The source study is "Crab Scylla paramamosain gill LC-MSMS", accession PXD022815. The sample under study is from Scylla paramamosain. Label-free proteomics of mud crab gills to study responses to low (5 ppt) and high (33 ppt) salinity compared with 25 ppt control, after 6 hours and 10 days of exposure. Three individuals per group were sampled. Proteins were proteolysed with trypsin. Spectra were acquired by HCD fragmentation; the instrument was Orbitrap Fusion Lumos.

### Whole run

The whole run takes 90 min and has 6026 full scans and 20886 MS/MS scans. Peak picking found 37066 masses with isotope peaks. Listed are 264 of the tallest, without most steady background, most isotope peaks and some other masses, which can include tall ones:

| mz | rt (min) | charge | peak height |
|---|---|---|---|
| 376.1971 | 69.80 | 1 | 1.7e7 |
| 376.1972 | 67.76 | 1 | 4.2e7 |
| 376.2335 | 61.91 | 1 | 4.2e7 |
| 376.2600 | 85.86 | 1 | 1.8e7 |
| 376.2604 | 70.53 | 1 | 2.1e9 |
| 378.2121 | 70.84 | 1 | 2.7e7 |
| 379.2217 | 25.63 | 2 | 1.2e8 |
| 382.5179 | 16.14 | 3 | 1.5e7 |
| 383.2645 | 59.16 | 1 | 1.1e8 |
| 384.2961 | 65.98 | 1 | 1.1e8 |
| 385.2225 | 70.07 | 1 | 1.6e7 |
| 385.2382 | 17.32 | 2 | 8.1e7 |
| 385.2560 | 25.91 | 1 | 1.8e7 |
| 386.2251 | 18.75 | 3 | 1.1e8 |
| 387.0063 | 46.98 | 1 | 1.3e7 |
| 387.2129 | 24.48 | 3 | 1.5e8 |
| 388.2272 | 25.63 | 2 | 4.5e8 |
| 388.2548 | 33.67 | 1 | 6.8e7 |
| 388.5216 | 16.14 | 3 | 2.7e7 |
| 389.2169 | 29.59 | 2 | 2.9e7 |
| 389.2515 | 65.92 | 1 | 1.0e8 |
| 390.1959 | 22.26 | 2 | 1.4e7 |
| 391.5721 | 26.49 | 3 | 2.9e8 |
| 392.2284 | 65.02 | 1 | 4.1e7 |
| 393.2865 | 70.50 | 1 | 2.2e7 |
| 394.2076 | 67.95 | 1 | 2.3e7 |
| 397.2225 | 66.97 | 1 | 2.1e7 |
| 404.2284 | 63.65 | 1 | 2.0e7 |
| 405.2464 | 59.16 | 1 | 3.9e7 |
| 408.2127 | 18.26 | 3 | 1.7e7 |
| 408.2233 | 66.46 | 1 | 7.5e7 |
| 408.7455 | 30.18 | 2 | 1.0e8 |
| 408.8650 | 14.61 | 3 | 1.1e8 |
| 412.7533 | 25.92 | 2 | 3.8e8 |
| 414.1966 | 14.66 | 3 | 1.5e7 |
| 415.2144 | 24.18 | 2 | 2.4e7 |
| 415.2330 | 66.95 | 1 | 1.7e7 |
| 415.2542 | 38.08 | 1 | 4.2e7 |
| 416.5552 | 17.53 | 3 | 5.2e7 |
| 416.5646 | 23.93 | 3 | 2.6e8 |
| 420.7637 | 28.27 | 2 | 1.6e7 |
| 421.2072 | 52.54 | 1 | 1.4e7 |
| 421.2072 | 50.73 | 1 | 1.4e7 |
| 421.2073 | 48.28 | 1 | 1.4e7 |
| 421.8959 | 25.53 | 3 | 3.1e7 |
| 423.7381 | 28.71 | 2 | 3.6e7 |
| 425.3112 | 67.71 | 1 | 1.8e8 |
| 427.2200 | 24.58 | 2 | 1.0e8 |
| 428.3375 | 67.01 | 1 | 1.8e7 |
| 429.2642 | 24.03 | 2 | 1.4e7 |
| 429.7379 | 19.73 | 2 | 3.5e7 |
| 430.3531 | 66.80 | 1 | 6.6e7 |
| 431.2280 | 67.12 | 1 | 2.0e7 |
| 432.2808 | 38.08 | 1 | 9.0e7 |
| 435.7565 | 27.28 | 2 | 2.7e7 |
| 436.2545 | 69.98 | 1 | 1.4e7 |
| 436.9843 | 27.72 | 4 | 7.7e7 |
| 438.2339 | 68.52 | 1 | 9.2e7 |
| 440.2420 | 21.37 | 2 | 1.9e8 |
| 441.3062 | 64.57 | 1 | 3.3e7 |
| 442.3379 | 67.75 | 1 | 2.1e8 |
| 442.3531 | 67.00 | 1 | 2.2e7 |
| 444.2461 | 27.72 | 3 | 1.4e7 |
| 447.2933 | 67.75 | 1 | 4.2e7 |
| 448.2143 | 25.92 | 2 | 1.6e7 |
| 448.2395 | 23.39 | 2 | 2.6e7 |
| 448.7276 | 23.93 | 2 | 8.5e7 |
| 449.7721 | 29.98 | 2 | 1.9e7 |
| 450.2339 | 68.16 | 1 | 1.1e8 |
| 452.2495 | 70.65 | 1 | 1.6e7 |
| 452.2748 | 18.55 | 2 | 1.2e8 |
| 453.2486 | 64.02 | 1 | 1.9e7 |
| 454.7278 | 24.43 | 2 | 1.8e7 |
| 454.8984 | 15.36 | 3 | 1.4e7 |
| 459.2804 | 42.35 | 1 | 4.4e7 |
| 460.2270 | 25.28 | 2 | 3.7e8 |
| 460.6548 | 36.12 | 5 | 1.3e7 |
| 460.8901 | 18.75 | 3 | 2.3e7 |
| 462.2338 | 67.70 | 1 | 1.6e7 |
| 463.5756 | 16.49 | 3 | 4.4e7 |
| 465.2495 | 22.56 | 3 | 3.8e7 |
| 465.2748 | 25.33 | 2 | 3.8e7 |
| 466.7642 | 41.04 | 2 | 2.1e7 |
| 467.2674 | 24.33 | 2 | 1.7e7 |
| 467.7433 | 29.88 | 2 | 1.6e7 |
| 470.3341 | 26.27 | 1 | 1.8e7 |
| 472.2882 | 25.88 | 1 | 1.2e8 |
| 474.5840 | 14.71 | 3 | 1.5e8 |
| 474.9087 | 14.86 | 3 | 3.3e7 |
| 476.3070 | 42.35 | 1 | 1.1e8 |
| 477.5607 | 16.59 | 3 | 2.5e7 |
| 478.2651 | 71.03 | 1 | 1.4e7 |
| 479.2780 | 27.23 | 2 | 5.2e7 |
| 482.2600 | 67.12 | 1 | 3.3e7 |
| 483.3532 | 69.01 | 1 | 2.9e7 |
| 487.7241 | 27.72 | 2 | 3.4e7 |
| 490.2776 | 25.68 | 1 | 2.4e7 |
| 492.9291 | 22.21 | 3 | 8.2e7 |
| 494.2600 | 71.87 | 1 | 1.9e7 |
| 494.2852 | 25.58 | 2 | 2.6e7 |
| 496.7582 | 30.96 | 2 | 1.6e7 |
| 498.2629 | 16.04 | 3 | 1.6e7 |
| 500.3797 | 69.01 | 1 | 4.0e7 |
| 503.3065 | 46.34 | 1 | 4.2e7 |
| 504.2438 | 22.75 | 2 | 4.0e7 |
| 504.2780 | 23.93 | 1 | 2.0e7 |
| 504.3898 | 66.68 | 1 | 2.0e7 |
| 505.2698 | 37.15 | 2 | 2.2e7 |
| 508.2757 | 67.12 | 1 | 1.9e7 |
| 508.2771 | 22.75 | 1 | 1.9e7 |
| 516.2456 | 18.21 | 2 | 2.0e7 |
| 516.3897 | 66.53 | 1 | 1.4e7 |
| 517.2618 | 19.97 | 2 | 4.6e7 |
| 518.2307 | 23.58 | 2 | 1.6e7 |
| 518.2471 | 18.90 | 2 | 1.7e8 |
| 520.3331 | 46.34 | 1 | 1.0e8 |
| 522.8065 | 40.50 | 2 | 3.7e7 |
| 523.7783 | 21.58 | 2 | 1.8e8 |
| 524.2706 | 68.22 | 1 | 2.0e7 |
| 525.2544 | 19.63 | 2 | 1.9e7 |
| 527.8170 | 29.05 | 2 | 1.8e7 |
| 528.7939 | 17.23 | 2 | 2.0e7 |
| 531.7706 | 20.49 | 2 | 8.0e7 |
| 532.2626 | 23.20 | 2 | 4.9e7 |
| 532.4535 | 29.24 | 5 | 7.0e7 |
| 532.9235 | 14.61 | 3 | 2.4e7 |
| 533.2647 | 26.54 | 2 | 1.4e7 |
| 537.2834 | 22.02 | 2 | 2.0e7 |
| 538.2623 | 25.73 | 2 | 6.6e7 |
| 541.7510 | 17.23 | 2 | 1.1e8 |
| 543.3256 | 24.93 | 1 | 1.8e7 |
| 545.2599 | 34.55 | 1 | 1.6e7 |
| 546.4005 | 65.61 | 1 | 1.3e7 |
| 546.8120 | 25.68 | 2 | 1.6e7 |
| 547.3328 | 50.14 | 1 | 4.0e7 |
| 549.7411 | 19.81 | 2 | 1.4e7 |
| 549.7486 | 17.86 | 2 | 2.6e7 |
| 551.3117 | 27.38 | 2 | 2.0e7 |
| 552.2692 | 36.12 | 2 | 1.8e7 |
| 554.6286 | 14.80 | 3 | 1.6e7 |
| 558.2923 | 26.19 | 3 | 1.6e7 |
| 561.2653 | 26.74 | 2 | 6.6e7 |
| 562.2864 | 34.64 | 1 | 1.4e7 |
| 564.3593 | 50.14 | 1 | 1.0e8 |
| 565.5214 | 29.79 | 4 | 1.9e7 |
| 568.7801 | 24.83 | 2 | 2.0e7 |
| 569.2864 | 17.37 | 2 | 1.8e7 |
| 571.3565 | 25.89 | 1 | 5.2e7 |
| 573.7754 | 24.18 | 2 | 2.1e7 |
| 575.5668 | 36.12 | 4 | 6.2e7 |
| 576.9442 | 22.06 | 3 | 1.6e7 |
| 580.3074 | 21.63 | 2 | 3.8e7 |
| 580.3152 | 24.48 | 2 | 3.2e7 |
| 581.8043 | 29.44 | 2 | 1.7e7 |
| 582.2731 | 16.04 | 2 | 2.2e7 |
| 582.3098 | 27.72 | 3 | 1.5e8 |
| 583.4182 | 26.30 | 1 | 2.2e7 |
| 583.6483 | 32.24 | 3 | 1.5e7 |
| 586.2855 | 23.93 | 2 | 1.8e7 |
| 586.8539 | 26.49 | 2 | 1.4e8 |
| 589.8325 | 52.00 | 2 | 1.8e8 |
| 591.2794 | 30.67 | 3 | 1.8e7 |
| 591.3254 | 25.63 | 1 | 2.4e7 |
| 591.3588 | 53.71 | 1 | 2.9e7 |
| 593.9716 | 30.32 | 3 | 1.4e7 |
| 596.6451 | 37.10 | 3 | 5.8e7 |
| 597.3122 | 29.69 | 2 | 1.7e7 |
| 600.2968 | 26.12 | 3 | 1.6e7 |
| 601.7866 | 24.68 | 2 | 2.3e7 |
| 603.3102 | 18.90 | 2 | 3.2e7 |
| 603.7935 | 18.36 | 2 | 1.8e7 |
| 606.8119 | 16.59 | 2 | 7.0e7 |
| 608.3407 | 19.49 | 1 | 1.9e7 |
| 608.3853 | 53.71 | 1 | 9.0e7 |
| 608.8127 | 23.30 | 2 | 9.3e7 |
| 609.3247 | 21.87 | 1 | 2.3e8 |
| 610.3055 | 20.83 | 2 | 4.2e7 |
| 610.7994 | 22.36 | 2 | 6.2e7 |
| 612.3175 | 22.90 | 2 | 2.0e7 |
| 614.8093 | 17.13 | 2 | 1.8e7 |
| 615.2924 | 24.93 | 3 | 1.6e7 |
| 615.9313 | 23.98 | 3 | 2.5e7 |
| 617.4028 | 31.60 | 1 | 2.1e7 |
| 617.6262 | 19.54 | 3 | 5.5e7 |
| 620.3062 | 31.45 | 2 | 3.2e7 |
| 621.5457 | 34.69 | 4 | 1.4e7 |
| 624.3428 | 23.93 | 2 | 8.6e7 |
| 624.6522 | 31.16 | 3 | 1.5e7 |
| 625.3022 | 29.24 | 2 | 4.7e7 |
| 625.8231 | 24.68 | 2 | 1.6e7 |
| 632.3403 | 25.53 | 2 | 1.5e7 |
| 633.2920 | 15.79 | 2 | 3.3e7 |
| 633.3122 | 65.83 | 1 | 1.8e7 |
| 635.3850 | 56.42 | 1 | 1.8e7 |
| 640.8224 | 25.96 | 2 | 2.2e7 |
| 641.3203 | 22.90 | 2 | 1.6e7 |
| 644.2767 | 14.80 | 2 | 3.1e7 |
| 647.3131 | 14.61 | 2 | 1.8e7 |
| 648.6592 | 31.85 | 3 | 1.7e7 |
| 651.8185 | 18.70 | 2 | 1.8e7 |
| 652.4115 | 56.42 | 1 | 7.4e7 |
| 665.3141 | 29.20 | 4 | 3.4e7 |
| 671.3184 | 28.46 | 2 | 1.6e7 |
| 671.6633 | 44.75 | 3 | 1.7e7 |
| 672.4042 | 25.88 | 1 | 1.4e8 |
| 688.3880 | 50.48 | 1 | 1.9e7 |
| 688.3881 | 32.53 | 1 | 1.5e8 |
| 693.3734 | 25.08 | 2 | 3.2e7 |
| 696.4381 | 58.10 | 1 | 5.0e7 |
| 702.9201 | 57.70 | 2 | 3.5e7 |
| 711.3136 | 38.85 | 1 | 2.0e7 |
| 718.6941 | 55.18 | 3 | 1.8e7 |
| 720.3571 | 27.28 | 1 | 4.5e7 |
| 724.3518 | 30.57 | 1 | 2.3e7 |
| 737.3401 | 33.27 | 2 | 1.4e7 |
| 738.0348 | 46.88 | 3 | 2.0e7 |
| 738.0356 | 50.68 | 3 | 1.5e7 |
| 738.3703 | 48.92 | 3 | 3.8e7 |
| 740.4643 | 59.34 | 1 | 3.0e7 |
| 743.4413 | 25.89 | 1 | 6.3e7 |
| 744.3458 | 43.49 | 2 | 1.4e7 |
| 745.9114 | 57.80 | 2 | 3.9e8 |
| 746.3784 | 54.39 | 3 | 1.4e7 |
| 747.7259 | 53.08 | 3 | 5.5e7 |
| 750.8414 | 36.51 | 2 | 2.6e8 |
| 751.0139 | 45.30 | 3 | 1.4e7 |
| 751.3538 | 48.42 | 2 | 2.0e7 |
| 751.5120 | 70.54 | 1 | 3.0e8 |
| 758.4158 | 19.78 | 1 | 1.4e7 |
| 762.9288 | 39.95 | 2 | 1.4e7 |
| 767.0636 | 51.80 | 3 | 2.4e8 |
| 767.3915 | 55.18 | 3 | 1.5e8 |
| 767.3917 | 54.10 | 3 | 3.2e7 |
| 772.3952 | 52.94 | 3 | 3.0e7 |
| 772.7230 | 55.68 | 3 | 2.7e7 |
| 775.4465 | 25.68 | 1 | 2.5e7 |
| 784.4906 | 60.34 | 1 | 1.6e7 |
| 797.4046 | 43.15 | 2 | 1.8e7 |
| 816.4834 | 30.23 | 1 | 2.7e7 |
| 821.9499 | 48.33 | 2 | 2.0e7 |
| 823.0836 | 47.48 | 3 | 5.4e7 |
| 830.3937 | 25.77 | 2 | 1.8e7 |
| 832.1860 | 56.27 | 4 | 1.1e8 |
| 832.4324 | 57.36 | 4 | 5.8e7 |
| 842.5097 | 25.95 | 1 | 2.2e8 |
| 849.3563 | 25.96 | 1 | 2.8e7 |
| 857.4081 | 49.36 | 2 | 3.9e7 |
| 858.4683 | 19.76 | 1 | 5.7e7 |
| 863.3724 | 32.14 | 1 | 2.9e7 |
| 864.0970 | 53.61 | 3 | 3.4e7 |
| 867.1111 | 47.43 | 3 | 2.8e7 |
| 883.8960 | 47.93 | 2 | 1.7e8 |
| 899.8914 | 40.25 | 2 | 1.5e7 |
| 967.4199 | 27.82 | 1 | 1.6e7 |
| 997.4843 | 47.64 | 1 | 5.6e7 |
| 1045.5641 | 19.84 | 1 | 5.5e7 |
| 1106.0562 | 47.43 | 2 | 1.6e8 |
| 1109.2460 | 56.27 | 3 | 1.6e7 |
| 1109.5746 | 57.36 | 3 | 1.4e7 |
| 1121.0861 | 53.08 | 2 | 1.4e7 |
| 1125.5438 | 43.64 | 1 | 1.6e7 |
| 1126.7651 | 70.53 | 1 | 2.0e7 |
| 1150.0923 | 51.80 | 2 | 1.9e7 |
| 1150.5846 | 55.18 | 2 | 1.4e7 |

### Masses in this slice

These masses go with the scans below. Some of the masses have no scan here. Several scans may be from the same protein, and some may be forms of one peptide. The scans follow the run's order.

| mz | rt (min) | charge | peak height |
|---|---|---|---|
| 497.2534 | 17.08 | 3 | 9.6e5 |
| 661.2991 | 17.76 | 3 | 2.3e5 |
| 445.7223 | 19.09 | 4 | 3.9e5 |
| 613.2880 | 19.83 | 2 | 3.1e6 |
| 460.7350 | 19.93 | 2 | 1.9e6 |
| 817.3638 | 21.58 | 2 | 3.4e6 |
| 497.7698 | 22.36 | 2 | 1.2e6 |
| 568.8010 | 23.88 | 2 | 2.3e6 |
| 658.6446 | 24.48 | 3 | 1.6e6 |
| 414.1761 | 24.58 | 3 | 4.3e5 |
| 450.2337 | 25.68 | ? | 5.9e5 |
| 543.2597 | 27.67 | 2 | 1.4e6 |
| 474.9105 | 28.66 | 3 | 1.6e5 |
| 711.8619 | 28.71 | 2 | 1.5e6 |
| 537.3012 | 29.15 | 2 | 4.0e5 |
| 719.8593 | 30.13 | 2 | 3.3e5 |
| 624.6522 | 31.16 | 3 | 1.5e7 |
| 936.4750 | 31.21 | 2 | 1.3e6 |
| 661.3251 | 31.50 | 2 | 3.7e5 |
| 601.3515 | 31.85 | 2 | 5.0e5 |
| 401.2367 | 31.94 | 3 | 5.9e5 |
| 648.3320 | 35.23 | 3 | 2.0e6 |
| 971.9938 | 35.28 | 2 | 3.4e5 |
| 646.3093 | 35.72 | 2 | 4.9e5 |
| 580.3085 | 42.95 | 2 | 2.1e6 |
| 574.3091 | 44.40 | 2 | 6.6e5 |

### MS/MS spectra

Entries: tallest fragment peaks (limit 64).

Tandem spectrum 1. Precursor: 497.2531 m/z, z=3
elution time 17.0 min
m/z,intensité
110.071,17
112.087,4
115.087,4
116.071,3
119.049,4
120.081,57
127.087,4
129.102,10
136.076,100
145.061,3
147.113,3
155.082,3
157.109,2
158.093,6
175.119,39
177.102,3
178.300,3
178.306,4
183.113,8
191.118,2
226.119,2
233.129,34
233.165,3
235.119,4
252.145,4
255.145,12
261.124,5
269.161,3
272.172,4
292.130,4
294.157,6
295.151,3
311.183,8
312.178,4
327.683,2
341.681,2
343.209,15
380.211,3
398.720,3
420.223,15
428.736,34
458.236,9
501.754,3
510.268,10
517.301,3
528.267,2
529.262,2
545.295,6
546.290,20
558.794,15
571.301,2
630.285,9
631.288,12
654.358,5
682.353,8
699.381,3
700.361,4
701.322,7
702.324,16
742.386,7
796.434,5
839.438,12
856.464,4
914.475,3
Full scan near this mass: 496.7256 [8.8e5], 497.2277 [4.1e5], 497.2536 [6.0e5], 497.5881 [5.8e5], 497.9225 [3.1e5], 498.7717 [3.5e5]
Top hit: (pyro)-QVYPYPGRPHHR, 0.99
From: Fibrinogen C-terminal domain-containing protein (O3P69_005723, A0AAW0U6U9)
Peak identities:
  110.071 imm. H
  112.087 imm. R-NH3
  127.087 internal-PG-CO
  136.076 imm. Y
  155.082 internal-PG
  157.109 y(1)-H2O
  158.093 y(1)-NH3
  175.119 y(1)
  183.113 a(2)
  233.129 internal-YP-CO
  235.119 internal-PH
  261.124 internal-YP
  295.151 y(2)-NH3
  311.183 internal-PGR
  312.178 y(2)
  380.211 y(6)(2+)
  420.223 y(7)-NH3(2+)
  428.736 y(7)(2+)
  501.754 y(8)-NH3(2+)
  510.268 y(8)(2+)
  529.262 y(4)-NH3
  545.295 internal-PGRPH
  546.290 y(4)
  558.794 y(9)(2+)
  571.301 internal-PYPGR
  682.353 internal-PGRPHH
  742.386 y(6)-NH3
  839.438 y(7)-NH3
  856.464 y(7)
Apparently also in the isolation window: SGFAGDDAPR (2+), giving b(2) 145.061, y(2) 272.172, b(3) 292.130, y(3) 343.209, y(4) 458.236, y(6) 630.285, y(7) 701.322

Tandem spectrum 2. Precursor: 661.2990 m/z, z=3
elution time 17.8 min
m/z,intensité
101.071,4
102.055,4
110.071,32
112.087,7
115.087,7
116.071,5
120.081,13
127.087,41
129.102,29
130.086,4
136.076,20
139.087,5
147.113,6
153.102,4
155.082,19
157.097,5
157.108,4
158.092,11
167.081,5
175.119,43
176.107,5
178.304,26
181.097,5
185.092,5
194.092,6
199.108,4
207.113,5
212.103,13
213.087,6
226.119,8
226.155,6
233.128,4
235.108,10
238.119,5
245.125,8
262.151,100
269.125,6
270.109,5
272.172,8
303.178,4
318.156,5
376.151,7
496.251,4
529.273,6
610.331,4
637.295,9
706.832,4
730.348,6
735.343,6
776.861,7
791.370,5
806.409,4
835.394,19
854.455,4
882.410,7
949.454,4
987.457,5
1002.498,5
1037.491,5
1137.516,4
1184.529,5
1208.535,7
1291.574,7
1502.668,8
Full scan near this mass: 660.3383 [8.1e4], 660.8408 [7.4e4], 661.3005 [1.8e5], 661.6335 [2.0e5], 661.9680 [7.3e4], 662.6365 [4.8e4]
Top hit: GPGGPM(ox)GGYNSRPTPYDSR, 0.99
From: RRM domain-containing protein (O3P69_018174, A0AAW0TJE6)
Peak identities:
  112.087 imm. R-NH3
  127.087 a(2)
  136.076 imm. Y
  155.082 b(2)
  157.108 y(1)-H2O
  158.092 y(1)-NH3
  175.119 y(1)
  181.097 internal-PT-H2O
  194.092 b(3)-H2O
  199.108 internal-PT
  212.103 b(3)
  245.125 y(2)-NH3
  262.151 y(2)
  269.125 b(4)
  376.151 internal-PYD
  496.251 y(8)(2+)
  637.295 y(5)
  706.832 y(12)(2+)
  735.343 y(13)(2+)
  835.394 y(7)

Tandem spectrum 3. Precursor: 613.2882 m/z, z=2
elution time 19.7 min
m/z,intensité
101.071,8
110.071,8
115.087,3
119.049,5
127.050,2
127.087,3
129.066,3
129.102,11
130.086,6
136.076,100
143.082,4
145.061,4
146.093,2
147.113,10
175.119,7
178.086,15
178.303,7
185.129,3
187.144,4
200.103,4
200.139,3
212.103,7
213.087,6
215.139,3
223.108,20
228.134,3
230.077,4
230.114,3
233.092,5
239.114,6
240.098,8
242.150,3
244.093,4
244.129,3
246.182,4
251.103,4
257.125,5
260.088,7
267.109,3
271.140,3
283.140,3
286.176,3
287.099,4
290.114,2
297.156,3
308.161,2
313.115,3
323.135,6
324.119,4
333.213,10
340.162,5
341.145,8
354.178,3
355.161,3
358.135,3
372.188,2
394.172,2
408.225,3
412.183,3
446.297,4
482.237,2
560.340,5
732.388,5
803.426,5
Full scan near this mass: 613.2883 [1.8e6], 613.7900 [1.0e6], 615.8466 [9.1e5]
Top hit: YSGDAGDNLSVK, 0.99
From: Fibrinogen C-terminal domain-containing protein (O3P69_005723, A0AAW0U6U9)
Peak identities:
  101.071 internal-AG-CO
  127.050 internal-SG-H2O
  129.066 internal-AG
  129.102 y(1)-H2O
  130.086 y(1)-NH3
  136.076 imm. Y
  145.061 internal-SG
  147.113 y(1)
  200.139 internal-NL-CO
  223.108 a(2)
  228.134 internal-NL
  230.077 internal-DN
  233.092 b(2)-H2O
  244.093 internal-GDA
  246.182 y(2)
  251.103 b(2)
  260.088 internal-SGD
  287.099 internal-GDN
  290.114 b(3)-H2O
  333.213 y(3)
  358.135 internal-AGDN
  446.297 y(4)
  560.340 y(5)
  732.388 y(7)
  803.426 y(8)

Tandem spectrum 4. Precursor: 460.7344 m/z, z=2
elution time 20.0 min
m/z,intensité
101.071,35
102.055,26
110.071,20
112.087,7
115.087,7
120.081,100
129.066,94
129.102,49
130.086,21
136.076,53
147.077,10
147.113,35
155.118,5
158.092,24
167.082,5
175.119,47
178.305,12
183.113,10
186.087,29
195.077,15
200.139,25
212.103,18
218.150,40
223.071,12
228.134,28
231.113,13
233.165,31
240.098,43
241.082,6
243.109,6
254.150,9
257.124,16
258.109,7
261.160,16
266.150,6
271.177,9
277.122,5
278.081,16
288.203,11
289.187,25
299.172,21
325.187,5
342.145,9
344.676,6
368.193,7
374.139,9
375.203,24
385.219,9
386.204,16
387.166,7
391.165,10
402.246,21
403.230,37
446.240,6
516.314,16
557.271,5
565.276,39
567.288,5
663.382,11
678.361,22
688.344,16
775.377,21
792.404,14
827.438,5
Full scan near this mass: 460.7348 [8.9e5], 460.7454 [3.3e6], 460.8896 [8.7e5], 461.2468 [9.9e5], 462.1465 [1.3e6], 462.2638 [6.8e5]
Top hit: GANLM(diox)NLR, 0.90
From: SMB domain-containing protein (O3P69_007354, A0AAW0V5N7)
Peak identities:
  101.071 a(2)
  112.087 imm. R-NH3
  129.066 b(2)
  158.092 y(1)-NH3
  175.119 y(1)
  243.109 b(3)
  271.177 y(2)-NH3
  288.203 y(2)
  299.172 internal-ANL
  385.219 y(3)-NH3
  391.165 internal-NLM(diox)
  402.246 y(3)
  565.276 y(4)
  678.361 y(5)
  775.377 y(6)-NH3
  792.404 y(6)

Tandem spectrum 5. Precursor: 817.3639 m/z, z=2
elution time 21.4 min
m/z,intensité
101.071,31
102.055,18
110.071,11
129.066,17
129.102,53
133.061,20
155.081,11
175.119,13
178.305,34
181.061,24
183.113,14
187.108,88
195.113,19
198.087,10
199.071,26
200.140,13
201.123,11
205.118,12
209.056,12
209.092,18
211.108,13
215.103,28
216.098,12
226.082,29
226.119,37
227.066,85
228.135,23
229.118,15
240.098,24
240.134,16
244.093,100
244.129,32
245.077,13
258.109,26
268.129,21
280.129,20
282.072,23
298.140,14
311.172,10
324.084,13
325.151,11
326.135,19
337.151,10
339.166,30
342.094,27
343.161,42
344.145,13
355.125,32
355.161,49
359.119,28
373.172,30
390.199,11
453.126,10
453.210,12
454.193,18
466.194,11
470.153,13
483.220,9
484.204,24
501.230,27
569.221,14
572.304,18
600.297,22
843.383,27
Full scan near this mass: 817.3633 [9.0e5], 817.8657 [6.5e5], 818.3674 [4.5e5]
Top hit: DKEQVQDVEDQDVS, 0.90
From: 14-3-3 protein epsilon (O3P69_009845, A0AAW0SNI1)
Peak identities:
  101.071 imm. Q
  102.055 imm. E
  187.108 y(2)-H2O
  205.118 y(2)
  226.119 b(2)-H2O
  244.129 b(2)
  326.135 internal-DVE-H2O
  343.161 internal-VQD
  344.145 internal-DVE
  355.161 b(3)-H2O
  359.119 internal-DQD
  373.172 b(3)
  483.220 b(4)-H2O
  484.204 b(4)-NH3
  501.230 b(4)
  572.304 a(5)
  600.297 b(5)
  843.383 b(7)

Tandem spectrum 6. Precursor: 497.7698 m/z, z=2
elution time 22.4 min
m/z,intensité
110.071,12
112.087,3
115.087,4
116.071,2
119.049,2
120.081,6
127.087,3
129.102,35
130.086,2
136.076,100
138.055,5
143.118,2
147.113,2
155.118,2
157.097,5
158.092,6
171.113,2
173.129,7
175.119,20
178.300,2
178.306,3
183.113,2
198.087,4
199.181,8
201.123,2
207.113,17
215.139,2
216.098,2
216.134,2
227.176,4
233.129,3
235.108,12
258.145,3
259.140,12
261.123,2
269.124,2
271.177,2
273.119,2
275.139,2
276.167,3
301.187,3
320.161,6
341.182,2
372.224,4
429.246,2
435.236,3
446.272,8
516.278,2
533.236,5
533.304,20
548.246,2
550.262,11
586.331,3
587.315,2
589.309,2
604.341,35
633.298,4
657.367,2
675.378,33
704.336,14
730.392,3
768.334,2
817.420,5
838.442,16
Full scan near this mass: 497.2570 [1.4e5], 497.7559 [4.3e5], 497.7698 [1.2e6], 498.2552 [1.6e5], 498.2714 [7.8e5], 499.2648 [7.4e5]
Top hit: GVYAASGLTR, 0.99
From: SMB domain-containing protein (O3P69_007354, A0AAW0V5N7)
Peak identities:
  112.087 imm. R-NH3
  129.102 a(2)
  136.076 imm. Y
  143.118 internal-GL-CO
  157.097 b(2)
  158.092 y(1)-NH3
  171.113 internal-GL
  175.119 y(1)
  198.087 internal-ASG-H2O
  207.113 internal-YA-CO
  215.139 internal-LT
  216.098 internal-ASG
  235.108 internal-YA
  258.145 internal-SGL
  259.140 y(2)-NH3
  276.167 y(2)
  320.161 b(3)
  372.224 y(3)-NH3
  429.246 y(4)-NH3
  446.272 y(4)
  516.278 y(5)-NH3
  533.304 y(5)
  586.331 y(6)-H2O
  587.315 y(6)-NH3
  604.341 y(6)
  657.367 y(7)-H2O
  675.378 y(7)
  838.442 y(8)

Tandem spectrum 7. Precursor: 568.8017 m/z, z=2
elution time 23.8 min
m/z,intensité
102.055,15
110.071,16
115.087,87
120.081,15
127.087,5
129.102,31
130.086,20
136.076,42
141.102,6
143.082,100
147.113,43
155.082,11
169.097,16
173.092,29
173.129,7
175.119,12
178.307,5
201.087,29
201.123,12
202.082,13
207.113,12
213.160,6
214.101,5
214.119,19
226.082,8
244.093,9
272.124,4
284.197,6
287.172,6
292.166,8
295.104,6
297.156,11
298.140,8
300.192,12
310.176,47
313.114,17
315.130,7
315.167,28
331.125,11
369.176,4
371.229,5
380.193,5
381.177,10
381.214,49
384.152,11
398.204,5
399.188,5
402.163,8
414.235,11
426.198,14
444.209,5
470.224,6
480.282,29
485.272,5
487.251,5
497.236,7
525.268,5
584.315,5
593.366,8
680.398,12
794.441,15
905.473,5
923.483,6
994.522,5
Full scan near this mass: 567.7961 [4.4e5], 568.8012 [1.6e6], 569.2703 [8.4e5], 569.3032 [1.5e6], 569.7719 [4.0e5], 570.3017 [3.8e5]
Top hit: AAAENSLVAYK, 0.99
From: 14-3-3 protein epsilon (O3P69_009845, A0AAW0SNI1)
Peak identities:
  102.055 imm. E
  115.087 a(2)
  129.102 y(1)-H2O
  130.086 y(1)-NH3
  136.076 imm. Y
  143.082 b(2)
  147.113 y(1)
  173.092 internal-AE-CO
  173.129 internal-SL-CO
  201.087 internal-AE
  201.123 internal-SL
  202.082 internal-NS
  213.160 internal-LV
  214.119 b(3)
  226.082 internal-EN-H2O
  244.093 internal-EN
  272.124 internal-AAE
  284.197 internal-LVA
  292.166 y(2)-H2O
  297.156 internal-NSL-H2O
  300.192 internal-SLV
  310.176 y(2)
  313.114 internal-ENS-H2O
  315.130 internal-AEN
  315.167 internal-NSL
  331.125 internal-ENS
  371.229 internal-SLVA
  381.214 y(3)
  402.163 internal-AENS
  414.235 internal-NSLV
  444.209 internal-ENSL
  480.282 y(4)
  593.366 y(5)
  680.398 y(6)
  794.441 y(7)
  905.473 y(8)-H2O
  923.483 y(8)
  994.522 y(9)

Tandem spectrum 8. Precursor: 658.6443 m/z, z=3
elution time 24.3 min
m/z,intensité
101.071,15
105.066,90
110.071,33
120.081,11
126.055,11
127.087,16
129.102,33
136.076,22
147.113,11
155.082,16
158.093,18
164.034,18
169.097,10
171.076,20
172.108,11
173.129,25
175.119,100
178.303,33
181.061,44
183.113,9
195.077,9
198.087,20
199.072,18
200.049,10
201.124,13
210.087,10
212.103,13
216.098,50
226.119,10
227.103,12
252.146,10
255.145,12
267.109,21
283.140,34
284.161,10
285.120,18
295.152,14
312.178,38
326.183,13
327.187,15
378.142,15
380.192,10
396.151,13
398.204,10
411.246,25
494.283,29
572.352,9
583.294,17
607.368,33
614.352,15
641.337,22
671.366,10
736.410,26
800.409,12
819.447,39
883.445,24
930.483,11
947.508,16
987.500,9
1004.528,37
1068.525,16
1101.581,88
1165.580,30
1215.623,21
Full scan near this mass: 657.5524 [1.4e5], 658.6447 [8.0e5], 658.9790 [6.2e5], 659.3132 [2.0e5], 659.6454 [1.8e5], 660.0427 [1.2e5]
Top hit: SQGGTSLNPGQM(ox)ELM(ox)VHR, 0.90
From: Alpha-mannosidase (O3P69_014505, A0AAW0TCB6)
Peak identities:
  101.071 imm. Q
  110.071 imm. H
  158.093 y(1)-NH3
  175.119 y(1)
  198.087 b(2)-H2O
  199.072 b(2)-NH3
  216.098 b(2)
  283.140 internal-PGQ
  295.152 y(2)-NH3
  312.178 y(2)
  411.246 y(3)
  494.283 y(4)-CH4SO
  607.368 y(5)-CH4SO
  671.366 y(5)
  736.410 y(6)-CH4SO
  800.409 y(6)
  883.445 y(7)-CH4SO
  1068.525 y(9)-CH4SO
  1165.580 y(10)-CH4SO

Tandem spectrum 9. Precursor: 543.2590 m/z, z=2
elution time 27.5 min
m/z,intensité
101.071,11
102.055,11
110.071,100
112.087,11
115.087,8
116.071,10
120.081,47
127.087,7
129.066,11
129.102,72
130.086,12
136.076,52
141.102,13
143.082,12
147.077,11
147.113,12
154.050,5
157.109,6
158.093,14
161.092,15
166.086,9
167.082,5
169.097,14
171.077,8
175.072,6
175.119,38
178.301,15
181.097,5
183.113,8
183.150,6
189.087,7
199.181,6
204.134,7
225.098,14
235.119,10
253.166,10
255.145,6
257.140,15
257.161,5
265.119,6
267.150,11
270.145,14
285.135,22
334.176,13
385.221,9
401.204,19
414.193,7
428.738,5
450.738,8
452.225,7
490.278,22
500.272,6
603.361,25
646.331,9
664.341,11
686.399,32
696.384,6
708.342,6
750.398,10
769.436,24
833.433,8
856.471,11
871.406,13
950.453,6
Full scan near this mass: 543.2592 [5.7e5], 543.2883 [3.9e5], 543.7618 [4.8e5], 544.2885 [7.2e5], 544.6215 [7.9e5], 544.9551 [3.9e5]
Top hit: TSM(ox)M(ox)IRPAF, 0.99
From: Fibrinogen C-terminal domain-containing protein (O3P69_005723, A0AAW0U6U9)
Peak identities:
  112.087 imm. R-NH3
  120.081 imm. F
  161.092 a(2)
  166.086 y(1)
  171.077 b(2)-H2O
  189.087 b(2)
  334.176 y(3)
  490.278 y(4)
  603.361 y(5)
  686.399 y(6)-CH4SO
  750.398 y(6)
  833.433 y(7)-CH4SO

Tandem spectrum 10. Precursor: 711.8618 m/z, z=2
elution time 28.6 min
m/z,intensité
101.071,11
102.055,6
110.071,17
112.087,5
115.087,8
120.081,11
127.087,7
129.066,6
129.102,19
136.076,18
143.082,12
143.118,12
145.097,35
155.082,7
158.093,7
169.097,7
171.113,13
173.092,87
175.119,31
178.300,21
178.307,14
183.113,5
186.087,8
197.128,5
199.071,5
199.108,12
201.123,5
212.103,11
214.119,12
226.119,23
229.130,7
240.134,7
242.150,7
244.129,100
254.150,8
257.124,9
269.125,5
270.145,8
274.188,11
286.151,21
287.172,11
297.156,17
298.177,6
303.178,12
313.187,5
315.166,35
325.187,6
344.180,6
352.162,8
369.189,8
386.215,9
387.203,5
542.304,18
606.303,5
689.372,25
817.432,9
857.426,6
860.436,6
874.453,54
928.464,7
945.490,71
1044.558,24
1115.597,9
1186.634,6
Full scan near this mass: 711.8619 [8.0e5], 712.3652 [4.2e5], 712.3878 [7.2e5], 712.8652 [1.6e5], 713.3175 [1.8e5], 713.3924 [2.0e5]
Top hit: TAAAVAGQFGVM(ox)QR, 0.99
From: Sulfide:quinone oxidoreductase, mitochondrial (O3P69_016764, A0AAW0T2D9)
Peak identities:
  101.071 imm. Q
  112.087 imm. R-NH3
  115.087 internal-AA-CO
  120.081 imm. F
  129.066 internal-AG
  143.082 internal-AA
  143.118 internal-AV-CO
  145.097 a(2)
  155.082 b(2)-H2O
  158.093 y(1)-NH3
  171.113 internal-AV
  173.092 b(2)
  175.119 y(1)
  186.087 internal-GQ
  214.119 internal-AAA
  226.119 b(3)-H2O
  242.150 internal-AAV
  244.129 b(3)
  257.124 internal-AGQ
  286.151 y(2)-NH3
  287.172 a(4)
  297.156 b(4)-H2O
  303.178 y(2)
  313.187 internal-AAAV
  315.166 b(4)
  386.215 y(3)-CH4SO
  542.304 y(5)-CH4SO
  606.303 y(5)
  689.372 y(6)-CH4SO
  817.432 y(7)-CH4SO
  874.453 y(8)-CH4SO
  945.490 y(9)-CH4SO
  1044.558 y(10)-CH4SO
  1115.597 y(11)-CH4SO
  1186.634 y(12)-CH4SO

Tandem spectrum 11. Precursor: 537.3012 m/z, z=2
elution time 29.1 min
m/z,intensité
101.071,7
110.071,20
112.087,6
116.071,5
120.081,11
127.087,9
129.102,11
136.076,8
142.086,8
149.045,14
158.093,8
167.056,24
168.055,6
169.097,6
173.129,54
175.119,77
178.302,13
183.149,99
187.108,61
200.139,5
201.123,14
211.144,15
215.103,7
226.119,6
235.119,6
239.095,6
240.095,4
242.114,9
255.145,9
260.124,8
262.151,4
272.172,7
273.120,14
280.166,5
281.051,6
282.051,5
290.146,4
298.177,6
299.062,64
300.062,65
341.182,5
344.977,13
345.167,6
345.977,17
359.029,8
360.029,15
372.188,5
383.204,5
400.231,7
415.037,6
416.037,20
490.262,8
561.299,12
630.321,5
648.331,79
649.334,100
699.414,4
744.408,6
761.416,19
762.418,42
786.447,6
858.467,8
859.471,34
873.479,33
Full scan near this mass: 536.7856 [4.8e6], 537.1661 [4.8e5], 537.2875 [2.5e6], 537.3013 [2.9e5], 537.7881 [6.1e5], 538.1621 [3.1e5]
Top hit: TVSSSLNLPR, 0.99
From: GCS light chain (O3P69_001503, A0AAW0UXV0)
Peak identities:
  112.087 imm. R-NH3
  158.093 y(1)-NH3
  173.129 a(2)
  175.119 y(1)
  201.123 b(2)
  255.145 y(2)-NH3
  272.172 y(2)
  699.414 y(6)
  786.447 y(7)
  873.479 y(8)

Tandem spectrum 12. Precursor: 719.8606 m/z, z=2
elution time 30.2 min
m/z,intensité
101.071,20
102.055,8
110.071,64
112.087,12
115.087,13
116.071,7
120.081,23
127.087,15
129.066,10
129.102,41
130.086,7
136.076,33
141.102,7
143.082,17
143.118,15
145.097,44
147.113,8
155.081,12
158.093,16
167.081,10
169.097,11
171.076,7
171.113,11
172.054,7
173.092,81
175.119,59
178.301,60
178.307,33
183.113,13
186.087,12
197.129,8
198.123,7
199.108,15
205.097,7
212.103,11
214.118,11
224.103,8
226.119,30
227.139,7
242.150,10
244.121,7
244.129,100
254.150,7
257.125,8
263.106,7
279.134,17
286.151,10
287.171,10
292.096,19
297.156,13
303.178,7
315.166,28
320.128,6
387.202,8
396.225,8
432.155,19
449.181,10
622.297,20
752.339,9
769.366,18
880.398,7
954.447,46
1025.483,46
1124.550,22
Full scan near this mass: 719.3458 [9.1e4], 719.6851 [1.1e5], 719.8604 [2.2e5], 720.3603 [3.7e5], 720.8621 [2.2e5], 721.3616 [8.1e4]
Against scan 10, this peptide measures about 16.00 Da heavier. Shared peaks include scan 10's b(2), b(3), b(4), y(1) and y(2). Moved by the same mass: scan 10's y(5) to 622.297.
Top hit: TAAAVAGQFGVM(diox)QR, 0.90
From: Sulfide:quinone oxidoreductase, mitochondrial (O3P69_016764, A0AAW0T2D9)
Peak identities:
  101.071 imm. Q
  112.087 imm. R-NH3
  115.087 internal-AA-CO
  120.081 imm. F
  129.066 internal-AG
  143.082 internal-AA
  143.118 internal-AV-CO
  145.097 a(2)
  155.081 b(2)-H2O
  158.093 y(1)-NH3
  171.113 internal-AV
  173.092 b(2)
  175.119 y(1)
  186.087 internal-GQ
  205.097 internal-FG
  214.118 internal-AAA
  226.119 b(3)-H2O
  242.150 internal-AAV
  244.129 b(3)
  257.125 internal-AGQ
  263.106 internal-VM(diox)
  286.151 y(2)-NH3
  287.171 a(4)
  292.096 internal-M(diox)Q
  297.156 b(4)-H2O
  303.178 y(2)
  315.166 b(4)
  320.128 internal-GVM(diox)
  396.225 b(5)-H2O
  449.181 y(3)-NH3
  622.297 y(5)
  752.339 y(6)-NH3
  769.366 y(6)
  880.398 y(7)-NH3
  954.447 y(8)
  1025.483 y(9)
  1124.550 y(10)

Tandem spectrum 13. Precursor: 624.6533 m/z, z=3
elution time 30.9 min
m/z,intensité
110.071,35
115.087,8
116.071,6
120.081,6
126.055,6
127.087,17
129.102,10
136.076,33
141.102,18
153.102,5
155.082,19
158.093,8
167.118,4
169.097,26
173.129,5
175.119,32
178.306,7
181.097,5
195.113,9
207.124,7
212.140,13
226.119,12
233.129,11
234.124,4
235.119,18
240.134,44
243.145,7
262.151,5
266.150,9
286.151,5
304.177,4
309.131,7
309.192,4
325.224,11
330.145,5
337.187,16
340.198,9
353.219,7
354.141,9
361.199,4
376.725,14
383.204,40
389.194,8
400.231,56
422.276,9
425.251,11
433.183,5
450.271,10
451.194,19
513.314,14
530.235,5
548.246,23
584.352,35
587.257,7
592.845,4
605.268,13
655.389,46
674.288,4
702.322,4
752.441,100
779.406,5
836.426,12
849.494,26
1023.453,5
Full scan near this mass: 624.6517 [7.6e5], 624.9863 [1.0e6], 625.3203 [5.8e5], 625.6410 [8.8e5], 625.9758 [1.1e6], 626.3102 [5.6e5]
Top hit: GPPHTDPYSAPPAALPGAR, 0.75
Peak identities:
  110.071 imm. H
  127.087 a(2)
  136.076 imm. Y
  141.102 internal-AP-CO
  155.082 b(2)
  158.093 y(1)-NH3
  167.118 internal-PP-CO
  169.097 internal-AP
  175.119 y(1)
  195.113 internal-PP
  207.124 internal-PH-CO
  226.119 internal-PGA
  234.124 b(3)-H2O
  235.119 internal-PH
  240.134 internal-PAA
  266.150 internal-APP
  286.151 y(3)-NH3
  337.187 internal-APPA
  353.219 internal-PAAL
  354.141 internal-HTD
  361.199 a(4)
  376.725 y(8)(2+)
  383.204 y(4)-NH3
  389.194 b(4)
  400.231 y(4)
  425.251 y(9)(2+)
  450.271 internal-PPAAL
  451.194 internal-PHTD
  513.314 y(5)
  548.246 internal-PPHTD
  584.352 y(6)
  587.257 b(6)-H2O
  605.268 b(6)
  655.389 y(7)
  702.322 b(7)
  752.441 y(8)
  849.494 y(9)
  1023.453 b(10)

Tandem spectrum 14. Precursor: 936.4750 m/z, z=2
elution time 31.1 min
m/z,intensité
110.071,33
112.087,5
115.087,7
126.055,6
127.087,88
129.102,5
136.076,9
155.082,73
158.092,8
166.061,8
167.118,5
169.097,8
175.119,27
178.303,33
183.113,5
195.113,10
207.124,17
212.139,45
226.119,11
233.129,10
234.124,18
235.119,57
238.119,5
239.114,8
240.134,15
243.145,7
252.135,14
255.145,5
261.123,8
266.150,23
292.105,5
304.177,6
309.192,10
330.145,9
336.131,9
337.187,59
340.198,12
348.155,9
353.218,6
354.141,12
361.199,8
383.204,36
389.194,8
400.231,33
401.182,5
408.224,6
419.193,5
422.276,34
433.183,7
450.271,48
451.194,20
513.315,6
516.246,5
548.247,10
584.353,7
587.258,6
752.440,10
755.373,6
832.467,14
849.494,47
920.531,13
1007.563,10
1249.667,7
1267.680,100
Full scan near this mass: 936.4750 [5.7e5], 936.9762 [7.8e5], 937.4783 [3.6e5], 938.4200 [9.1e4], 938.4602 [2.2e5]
Top hit: GPPHTDPYSAPPAALPGAR, 0.75
Peak identities:
  110.071 imm. H
  112.087 imm. R-NH3
  127.087 a(2)
  136.076 imm. Y
  155.082 b(2)
  158.092 y(1)-NH3
  167.118 internal-PP-CO
  169.097 internal-AP
  175.119 y(1)
  195.113 internal-PP
  207.124 internal-PH-CO
  226.119 internal-PGA
  233.129 internal-PY-CO
  234.124 b(3)-H2O
  235.119 internal-PH
  239.114 internal-HT
  240.134 internal-PAA
  252.135 b(3)
  261.123 internal-PY
  266.150 internal-APP
  330.145 internal-PYS-H2O
  336.131 internal-HTD-H2O
  337.187 internal-APPA
  348.155 internal-PYS
  353.218 internal-PAAL
  354.141 internal-HTD
  361.199 a(4)
  383.204 y(4)-NH3
  389.194 b(4)
  400.231 y(4)
  419.193 internal-PYSA
  450.271 internal-PPAAL
  451.194 internal-PHTD
  513.315 y(5)
  516.246 internal-PYSAP
  548.247 internal-PPHTD
  584.353 y(6)
  587.258 b(6)-H2O
  752.440 y(8)
  832.467 y(9)-NH3
  849.494 y(9)
  920.531 y(10)
  1007.563 y(11)
  1249.667 y(13)-H2O
  1267.680 y(13)

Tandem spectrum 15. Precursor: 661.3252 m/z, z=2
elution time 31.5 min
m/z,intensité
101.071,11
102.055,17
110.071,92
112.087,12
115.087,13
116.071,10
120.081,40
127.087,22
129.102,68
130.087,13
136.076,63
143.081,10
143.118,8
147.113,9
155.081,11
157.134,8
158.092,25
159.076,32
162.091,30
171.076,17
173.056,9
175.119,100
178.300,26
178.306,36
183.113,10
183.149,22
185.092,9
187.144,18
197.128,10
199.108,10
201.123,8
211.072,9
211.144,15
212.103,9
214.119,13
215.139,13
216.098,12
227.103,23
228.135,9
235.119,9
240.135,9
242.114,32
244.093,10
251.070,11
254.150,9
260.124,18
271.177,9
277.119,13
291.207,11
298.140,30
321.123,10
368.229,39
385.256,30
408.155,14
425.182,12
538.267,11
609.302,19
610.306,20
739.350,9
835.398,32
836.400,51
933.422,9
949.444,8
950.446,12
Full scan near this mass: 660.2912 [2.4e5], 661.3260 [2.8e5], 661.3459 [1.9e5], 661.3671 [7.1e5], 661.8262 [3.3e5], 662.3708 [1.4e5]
Top hit: TGTLNPEALSM(diox)R, 0.90
From: SMB domain-containing protein (O3P69_007354, A0AAW0V5N7)
Peak identities:
  102.055 imm. E
  112.087 imm. R-NH3
  158.092 y(1)-NH3
  159.076 b(2)
  175.119 y(1)
  242.114 b(3)-H2O
  260.124 b(3)
  298.140 internal-PEA
  321.123 y(2)-NH3
  408.155 y(3)-NH3
  425.182 y(3)
  538.267 y(4)
  609.302 y(5)
  835.398 y(7)
  949.444 y(8)

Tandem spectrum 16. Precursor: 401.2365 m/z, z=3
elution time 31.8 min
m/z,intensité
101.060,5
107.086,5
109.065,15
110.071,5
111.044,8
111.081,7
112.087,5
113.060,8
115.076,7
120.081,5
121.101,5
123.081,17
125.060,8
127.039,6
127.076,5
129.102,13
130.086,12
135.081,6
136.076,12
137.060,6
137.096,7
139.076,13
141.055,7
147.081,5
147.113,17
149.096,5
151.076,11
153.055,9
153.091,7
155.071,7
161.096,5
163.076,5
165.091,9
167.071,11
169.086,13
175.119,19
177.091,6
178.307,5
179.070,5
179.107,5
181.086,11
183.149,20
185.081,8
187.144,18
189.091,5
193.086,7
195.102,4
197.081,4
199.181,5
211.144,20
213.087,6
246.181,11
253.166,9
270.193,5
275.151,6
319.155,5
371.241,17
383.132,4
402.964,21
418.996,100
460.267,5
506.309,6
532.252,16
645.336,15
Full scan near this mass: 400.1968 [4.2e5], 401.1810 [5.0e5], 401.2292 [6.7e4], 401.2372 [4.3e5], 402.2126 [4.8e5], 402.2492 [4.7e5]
Top hit: TLRYPDPLVK, 0.90
From: 40S ribosomal protein S4 (O3P69_003329, A0AAW0ULN2)
Peak identities:
  112.087 imm. R-NH3
  129.102 y(1)-H2O
  130.086 y(1)-NH3
  136.076 imm. Y
  147.113 y(1)
  187.144 a(2)
  246.181 y(2)
  371.241 b(3)

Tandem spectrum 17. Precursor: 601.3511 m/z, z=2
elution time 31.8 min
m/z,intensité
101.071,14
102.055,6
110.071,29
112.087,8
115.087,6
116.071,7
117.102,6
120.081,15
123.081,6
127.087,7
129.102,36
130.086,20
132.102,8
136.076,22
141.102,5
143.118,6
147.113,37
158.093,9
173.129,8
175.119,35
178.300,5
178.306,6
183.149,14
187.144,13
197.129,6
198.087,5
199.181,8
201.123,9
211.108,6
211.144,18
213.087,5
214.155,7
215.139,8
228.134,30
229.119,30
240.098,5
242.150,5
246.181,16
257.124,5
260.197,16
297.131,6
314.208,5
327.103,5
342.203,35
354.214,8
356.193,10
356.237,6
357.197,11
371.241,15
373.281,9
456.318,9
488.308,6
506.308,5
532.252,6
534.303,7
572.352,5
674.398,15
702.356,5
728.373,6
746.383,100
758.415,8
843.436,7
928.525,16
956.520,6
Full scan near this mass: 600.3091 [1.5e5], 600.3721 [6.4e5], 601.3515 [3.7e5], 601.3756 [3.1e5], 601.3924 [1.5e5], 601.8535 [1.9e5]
The same neutral mass as scan 16, at another charge and at about the same time. Recurring here: that scan's b(3), y(1) and y(2).
Top hit: TLRYPDPLVK, 0.99
From: 40S ribosomal protein S4 (O3P69_003329, A0AAW0ULN2)
Peak identities:
  112.087 imm. R-NH3
  129.102 y(1)-H2O
  130.086 y(1)-NH3
  136.076 imm. Y
  147.113 y(1)
  187.144 a(2)
  197.129 b(2)-H2O
  215.139 b(2)
  246.181 y(2)
  354.214 b(3)-NH3
  371.241 b(3)
  456.318 y(4)
  506.308 a(4)
  532.252 internal-RYPD
  534.303 b(4)
  728.373 b(6)-H2O
  746.383 b(6)
  843.436 b(7)
  928.525 a(8)
  956.520 b(8)

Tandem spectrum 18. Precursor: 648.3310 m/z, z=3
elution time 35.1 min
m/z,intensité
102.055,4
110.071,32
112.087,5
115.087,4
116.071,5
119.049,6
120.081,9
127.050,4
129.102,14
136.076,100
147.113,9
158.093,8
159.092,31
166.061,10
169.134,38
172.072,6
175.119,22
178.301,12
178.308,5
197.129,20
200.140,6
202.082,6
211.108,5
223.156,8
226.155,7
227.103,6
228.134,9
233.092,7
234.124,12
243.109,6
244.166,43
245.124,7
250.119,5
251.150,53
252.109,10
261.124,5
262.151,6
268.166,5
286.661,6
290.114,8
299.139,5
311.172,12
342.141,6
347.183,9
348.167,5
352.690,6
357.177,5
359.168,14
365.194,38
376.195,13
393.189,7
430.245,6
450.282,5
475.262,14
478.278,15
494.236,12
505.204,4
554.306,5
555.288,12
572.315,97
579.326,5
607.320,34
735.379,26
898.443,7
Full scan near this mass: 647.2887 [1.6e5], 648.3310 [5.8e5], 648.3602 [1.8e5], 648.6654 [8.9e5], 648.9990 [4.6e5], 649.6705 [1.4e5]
Top hit: LHNLEPVAGNYYPVNSR, 0.99
From: Alpha-mannosidase (O3P69_014505, A0AAW0TCB6)
Peak identities:
  102.055 imm. E
  110.071 imm. H
  112.087 imm. R-NH3
  136.076 imm. Y
  158.093 y(1)-NH3
  169.134 internal-PV-CO
  172.072 internal-GN
  175.119 y(1)
  197.129 internal-PV
  200.140 internal-NL-CO
  202.082 internal-NS
  223.156 a(2)
  227.103 internal-EP
  228.134 internal-NL
  243.109 internal-AGN
  245.124 y(2)-NH3
  251.150 b(2)
  252.109 internal-HN
  261.124 internal-YP
  262.151 y(2)
  268.166 internal-PVA
  286.661 y(5)(2+)
  311.172 internal-PVN
  347.183 b(3)-H2O
  348.167 b(3)-NH3
  352.690 b(6)(2+)
  357.177 internal-NLE
  359.168 y(3)-NH3
  365.194 b(3)
  376.195 y(3)
  450.282 a(4)
  475.262 y(4)
  478.278 b(4)
  494.236 internal-HNLE
  554.306 y(5)-H2O
  555.288 y(5)-NH3
  572.315 y(5)
  579.326 a(5)
  607.320 b(5)
  735.379 y(6)
  898.443 y(7)

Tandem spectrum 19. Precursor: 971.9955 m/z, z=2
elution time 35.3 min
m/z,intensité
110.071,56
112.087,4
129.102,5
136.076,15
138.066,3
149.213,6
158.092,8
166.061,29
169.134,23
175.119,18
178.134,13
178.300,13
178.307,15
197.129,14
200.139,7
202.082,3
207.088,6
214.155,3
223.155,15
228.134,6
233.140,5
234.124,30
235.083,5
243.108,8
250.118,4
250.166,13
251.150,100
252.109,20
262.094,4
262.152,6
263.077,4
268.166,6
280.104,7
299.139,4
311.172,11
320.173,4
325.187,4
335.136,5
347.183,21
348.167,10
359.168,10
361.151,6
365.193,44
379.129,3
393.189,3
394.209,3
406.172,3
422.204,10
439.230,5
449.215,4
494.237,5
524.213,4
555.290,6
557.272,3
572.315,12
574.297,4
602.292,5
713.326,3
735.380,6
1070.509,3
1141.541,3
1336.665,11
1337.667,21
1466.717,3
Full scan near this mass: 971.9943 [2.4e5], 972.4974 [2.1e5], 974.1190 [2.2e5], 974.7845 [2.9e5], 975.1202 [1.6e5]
The same neutral mass as scan 18, at another charge and at about the same time. Shared peaks include scan 18's b(2), b(3), y(1), y(2), y(5) and y(6).
Top hit: LHNLEPVAGNYYPVNSR, 0.90
From: Alpha-mannosidase (O3P69_014505, A0AAW0TCB6)
Peak identities:
  110.071 imm. H
  112.087 imm. R-NH3
  136.076 imm. Y
  158.092 y(1)-NH3
  169.134 internal-PV-CO
  175.119 y(1)
  197.129 internal-PV
  200.139 internal-NL-CO
  202.082 internal-NS
  223.155 a(2)
  228.134 internal-NL
  233.140 b(2)-H2O
  243.108 internal-AGN
  251.150 b(2)
  252.109 internal-HN
  262.152 y(2)
  268.166 internal-PVA
  311.172 internal-PVN
  325.187 internal-PVAG
  335.136 internal-GNY
  347.183 b(3)-H2O
  348.167 b(3)-NH3
  359.168 y(3)-NH3
  365.193 b(3)
  406.172 internal-AGNY
  439.230 internal-PVAGN
  494.237 internal-HNLE
  555.290 y(5)-NH3
  572.315 y(5)
  602.292 internal-PVAGNY
  735.380 y(6)
  1336.665 y(12)

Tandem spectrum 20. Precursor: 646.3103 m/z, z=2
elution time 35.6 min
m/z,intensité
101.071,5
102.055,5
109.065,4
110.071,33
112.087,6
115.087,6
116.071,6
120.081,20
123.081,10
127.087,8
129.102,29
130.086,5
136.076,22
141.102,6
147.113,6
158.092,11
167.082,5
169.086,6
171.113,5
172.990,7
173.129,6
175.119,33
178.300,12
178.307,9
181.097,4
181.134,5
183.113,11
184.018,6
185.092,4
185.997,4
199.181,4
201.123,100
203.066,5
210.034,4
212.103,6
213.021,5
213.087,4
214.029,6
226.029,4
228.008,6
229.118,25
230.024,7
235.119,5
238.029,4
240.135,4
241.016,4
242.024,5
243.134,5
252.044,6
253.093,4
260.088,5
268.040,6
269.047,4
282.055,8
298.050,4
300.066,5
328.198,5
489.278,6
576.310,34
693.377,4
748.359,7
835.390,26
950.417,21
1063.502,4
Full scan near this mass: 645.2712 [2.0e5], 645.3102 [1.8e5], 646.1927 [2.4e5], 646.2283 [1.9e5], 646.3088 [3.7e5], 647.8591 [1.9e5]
Top hit: DLLDSGDSGSGLR, 0.99
From: Fibrinogen C-terminal domain-containing protein (O3P69_005723, A0AAW0U6U9)
Peak identities:
  112.087 imm. R-NH3
  158.092 y(1)-NH3
  171.113 internal-GL
  175.119 y(1)
  201.123 a(2)
  203.066 internal-DS
  229.118 b(2)
  260.088 internal-DSG
  328.198 y(3)-NH3
  489.278 y(5)
  576.310 y(6)
  748.359 y(8)
  835.390 y(9)
  950.417 y(10)
  1063.502 y(11)

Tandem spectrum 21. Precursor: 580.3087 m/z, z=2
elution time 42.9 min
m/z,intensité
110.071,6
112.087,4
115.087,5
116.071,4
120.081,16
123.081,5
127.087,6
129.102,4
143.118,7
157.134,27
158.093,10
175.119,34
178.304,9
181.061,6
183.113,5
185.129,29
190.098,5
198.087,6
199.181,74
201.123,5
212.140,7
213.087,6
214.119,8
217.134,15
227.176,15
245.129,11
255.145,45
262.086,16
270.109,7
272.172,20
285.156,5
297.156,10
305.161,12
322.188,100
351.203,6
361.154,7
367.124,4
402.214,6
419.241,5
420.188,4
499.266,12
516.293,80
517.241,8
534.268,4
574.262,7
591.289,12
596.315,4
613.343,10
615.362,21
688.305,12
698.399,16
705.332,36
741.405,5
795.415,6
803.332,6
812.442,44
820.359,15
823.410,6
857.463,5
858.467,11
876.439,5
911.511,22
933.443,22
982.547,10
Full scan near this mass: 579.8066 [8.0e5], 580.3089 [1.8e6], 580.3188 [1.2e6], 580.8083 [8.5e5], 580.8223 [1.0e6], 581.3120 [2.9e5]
Top hit: LILDNGPDFR, 0.99
From: Alpha-mannosidase (O3P69_014505, A0AAW0TCB6)
Peak identities:
  112.087 imm. R-NH3
  120.081 imm. F
  158.093 y(1)-NH3
  175.119 y(1)
  199.181 a(2)
  213.087 internal-PD
  227.176 b(2)
  270.109 internal-GPD
  305.161 y(2)-NH3
  322.188 y(2)
  420.188 y(3)-NH3
  517.241 y(4)-NH3
  534.268 y(4)
  574.262 y(5)-NH3
  591.289 y(5)
  688.305 y(6)-NH3
  705.332 y(6)
  803.332 y(7)-NH3
  820.359 y(7)
  933.443 y(8)

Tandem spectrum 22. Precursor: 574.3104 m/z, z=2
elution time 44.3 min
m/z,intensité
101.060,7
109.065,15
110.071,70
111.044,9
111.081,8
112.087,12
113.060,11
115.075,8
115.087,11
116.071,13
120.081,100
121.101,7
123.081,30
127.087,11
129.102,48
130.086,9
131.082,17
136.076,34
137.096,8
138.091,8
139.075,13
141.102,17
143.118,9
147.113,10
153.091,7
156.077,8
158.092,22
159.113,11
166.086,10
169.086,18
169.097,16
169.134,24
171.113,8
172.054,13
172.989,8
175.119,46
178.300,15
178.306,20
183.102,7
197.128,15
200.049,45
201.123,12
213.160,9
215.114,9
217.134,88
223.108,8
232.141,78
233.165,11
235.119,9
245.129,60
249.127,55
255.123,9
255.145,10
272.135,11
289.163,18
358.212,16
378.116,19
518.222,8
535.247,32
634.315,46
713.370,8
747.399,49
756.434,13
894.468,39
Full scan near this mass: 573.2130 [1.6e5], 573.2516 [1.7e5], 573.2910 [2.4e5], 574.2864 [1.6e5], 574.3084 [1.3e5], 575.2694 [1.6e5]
Top hit: GVPFLVTSDGR, 0.99
From: 40S ribosomal protein S4 (O3P69_003329, A0AAW0ULN2)
Peak identities:
  112.087 imm. R-NH3
  120.081 imm. F
  129.102 a(2)
  158.092 y(1)-NH3
  175.119 y(1)
  215.114 y(2)-NH3
  232.141 y(2)
  358.212 internal-PFL
  518.222 y(5)-NH3
  535.247 y(5)
  634.315 y(6)
  747.399 y(7)
  894.468 y(8)

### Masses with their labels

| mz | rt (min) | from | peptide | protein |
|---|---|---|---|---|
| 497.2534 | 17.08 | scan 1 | (pyro)-QVYPYPGRPHHR | Fibrinogen C-terminal domain-containing protein (A0AAW0U6U9) |
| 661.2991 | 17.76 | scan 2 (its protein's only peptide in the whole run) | GPGGPM(ox)GGYNSRPTPYDSR | RRM domain-containing protein (A0AAW0TJE6) (rests on one peptide) |
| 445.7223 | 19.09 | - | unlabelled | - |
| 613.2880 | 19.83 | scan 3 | YSGDAGDNLSVK | Fibrinogen C-terminal domain-containing protein (A0AAW0U6U9) |
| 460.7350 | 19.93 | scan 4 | GANLM(diox)NLR | SMB domain-containing protein (A0AAW0V5N7) |
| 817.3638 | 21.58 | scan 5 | DKEQVQDVEDQDVS | 14-3-3 protein epsilon (A0AAW0SNI1) |
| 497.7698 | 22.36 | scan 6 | GVYAASGLTR | SMB domain-containing protein (A0AAW0V5N7) |
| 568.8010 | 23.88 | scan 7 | AAAENSLVAYK | 14-3-3 protein epsilon (A0AAW0SNI1) |
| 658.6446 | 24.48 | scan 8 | SQGGTSLNPGQM(ox)ELM(ox)VHR | Alpha-mannosidase (A0AAW0TCB6) |
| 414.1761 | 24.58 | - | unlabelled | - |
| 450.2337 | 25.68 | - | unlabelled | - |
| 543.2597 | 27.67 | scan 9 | TSM(ox)M(ox)IRPAF | Fibrinogen C-terminal domain-containing protein (A0AAW0U6U9) |
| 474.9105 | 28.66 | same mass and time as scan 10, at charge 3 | TAAAVAGQFGVM(ox)QR | Sulfide:quinone oxidoreductase, mitochondrial (A0AAW0T2D9) |
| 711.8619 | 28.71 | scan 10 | TAAAVAGQFGVM(ox)QR | Sulfide:quinone oxidoreductase, mitochondrial (A0AAW0T2D9) |
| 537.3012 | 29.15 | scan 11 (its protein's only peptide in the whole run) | TVSSSLNLPR | GCS light chain (A0AAW0UXV0) (rests on one peptide) |
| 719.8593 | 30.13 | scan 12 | TAAAVAGQFGVM(diox)QR | Sulfide:quinone oxidoreductase, mitochondrial (A0AAW0T2D9) |
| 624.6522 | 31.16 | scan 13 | GPPHTDPYSAPPAALPGAR (uncertain) | - |
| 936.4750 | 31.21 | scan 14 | GPPHTDPYSAPPAALPGAR (uncertain) | - |
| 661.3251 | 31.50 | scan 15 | TGTLNPEALSM(diox)R | SMB domain-containing protein (A0AAW0V5N7) |
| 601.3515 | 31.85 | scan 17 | TLRYPDPLVK | 40S ribosomal protein S4 (A0AAW0ULN2) |
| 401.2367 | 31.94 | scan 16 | TLRYPDPLVK | 40S ribosomal protein S4 (A0AAW0ULN2) |
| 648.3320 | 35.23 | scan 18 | LHNLEPVAGNYYPVNSR | Alpha-mannosidase (A0AAW0TCB6) |
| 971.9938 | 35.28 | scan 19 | LHNLEPVAGNYYPVNSR | Alpha-mannosidase (A0AAW0TCB6) |
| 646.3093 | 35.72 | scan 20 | DLLDSGDSGSGLR | Fibrinogen C-terminal domain-containing protein (A0AAW0U6U9) |
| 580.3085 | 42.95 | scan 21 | LILDNGPDFR | Alpha-mannosidase (A0AAW0TCB6) |
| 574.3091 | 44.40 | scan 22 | GVPFLVTSDGR | 40S ribosomal protein S4 (A0AAW0ULN2) |

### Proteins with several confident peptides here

- Scans 1, 3, 9 and 20: 4 peptides of Fibrinogen C-terminal domain-containing protein (O3P69_005723, A0AAW0U6U9). These scans cover residues 90-114, 214-225 and 293-301 of its 301 residues.
- Scans 4, 6 and 15: 3 peptides of SMB domain-containing protein (O3P69_007354, A0AAW0V5N7). These scans cover residues 188-199, 322-329 and 384-393 of its 486 residues.
- Scans 5 and 7: 2 peptides of 14-3-3 protein epsilon (O3P69_009845, A0AAW0SNI1). These scans cover residues 230-240 and 333-346 of its 346 residues.
- Scans 8, 18, 19 and 21: 3 peptides of Alpha-mannosidase (O3P69_014505, A0AAW0TCB6). These scans cover residues 757-783 and 791-808 of its 1018 residues.
- Scans 16, 17 and 22: 2 peptides of 40S ribosomal protein S4 (O3P69_003329, A0AAW0ULN2). These scans cover residues 154-174 of its 280 residues.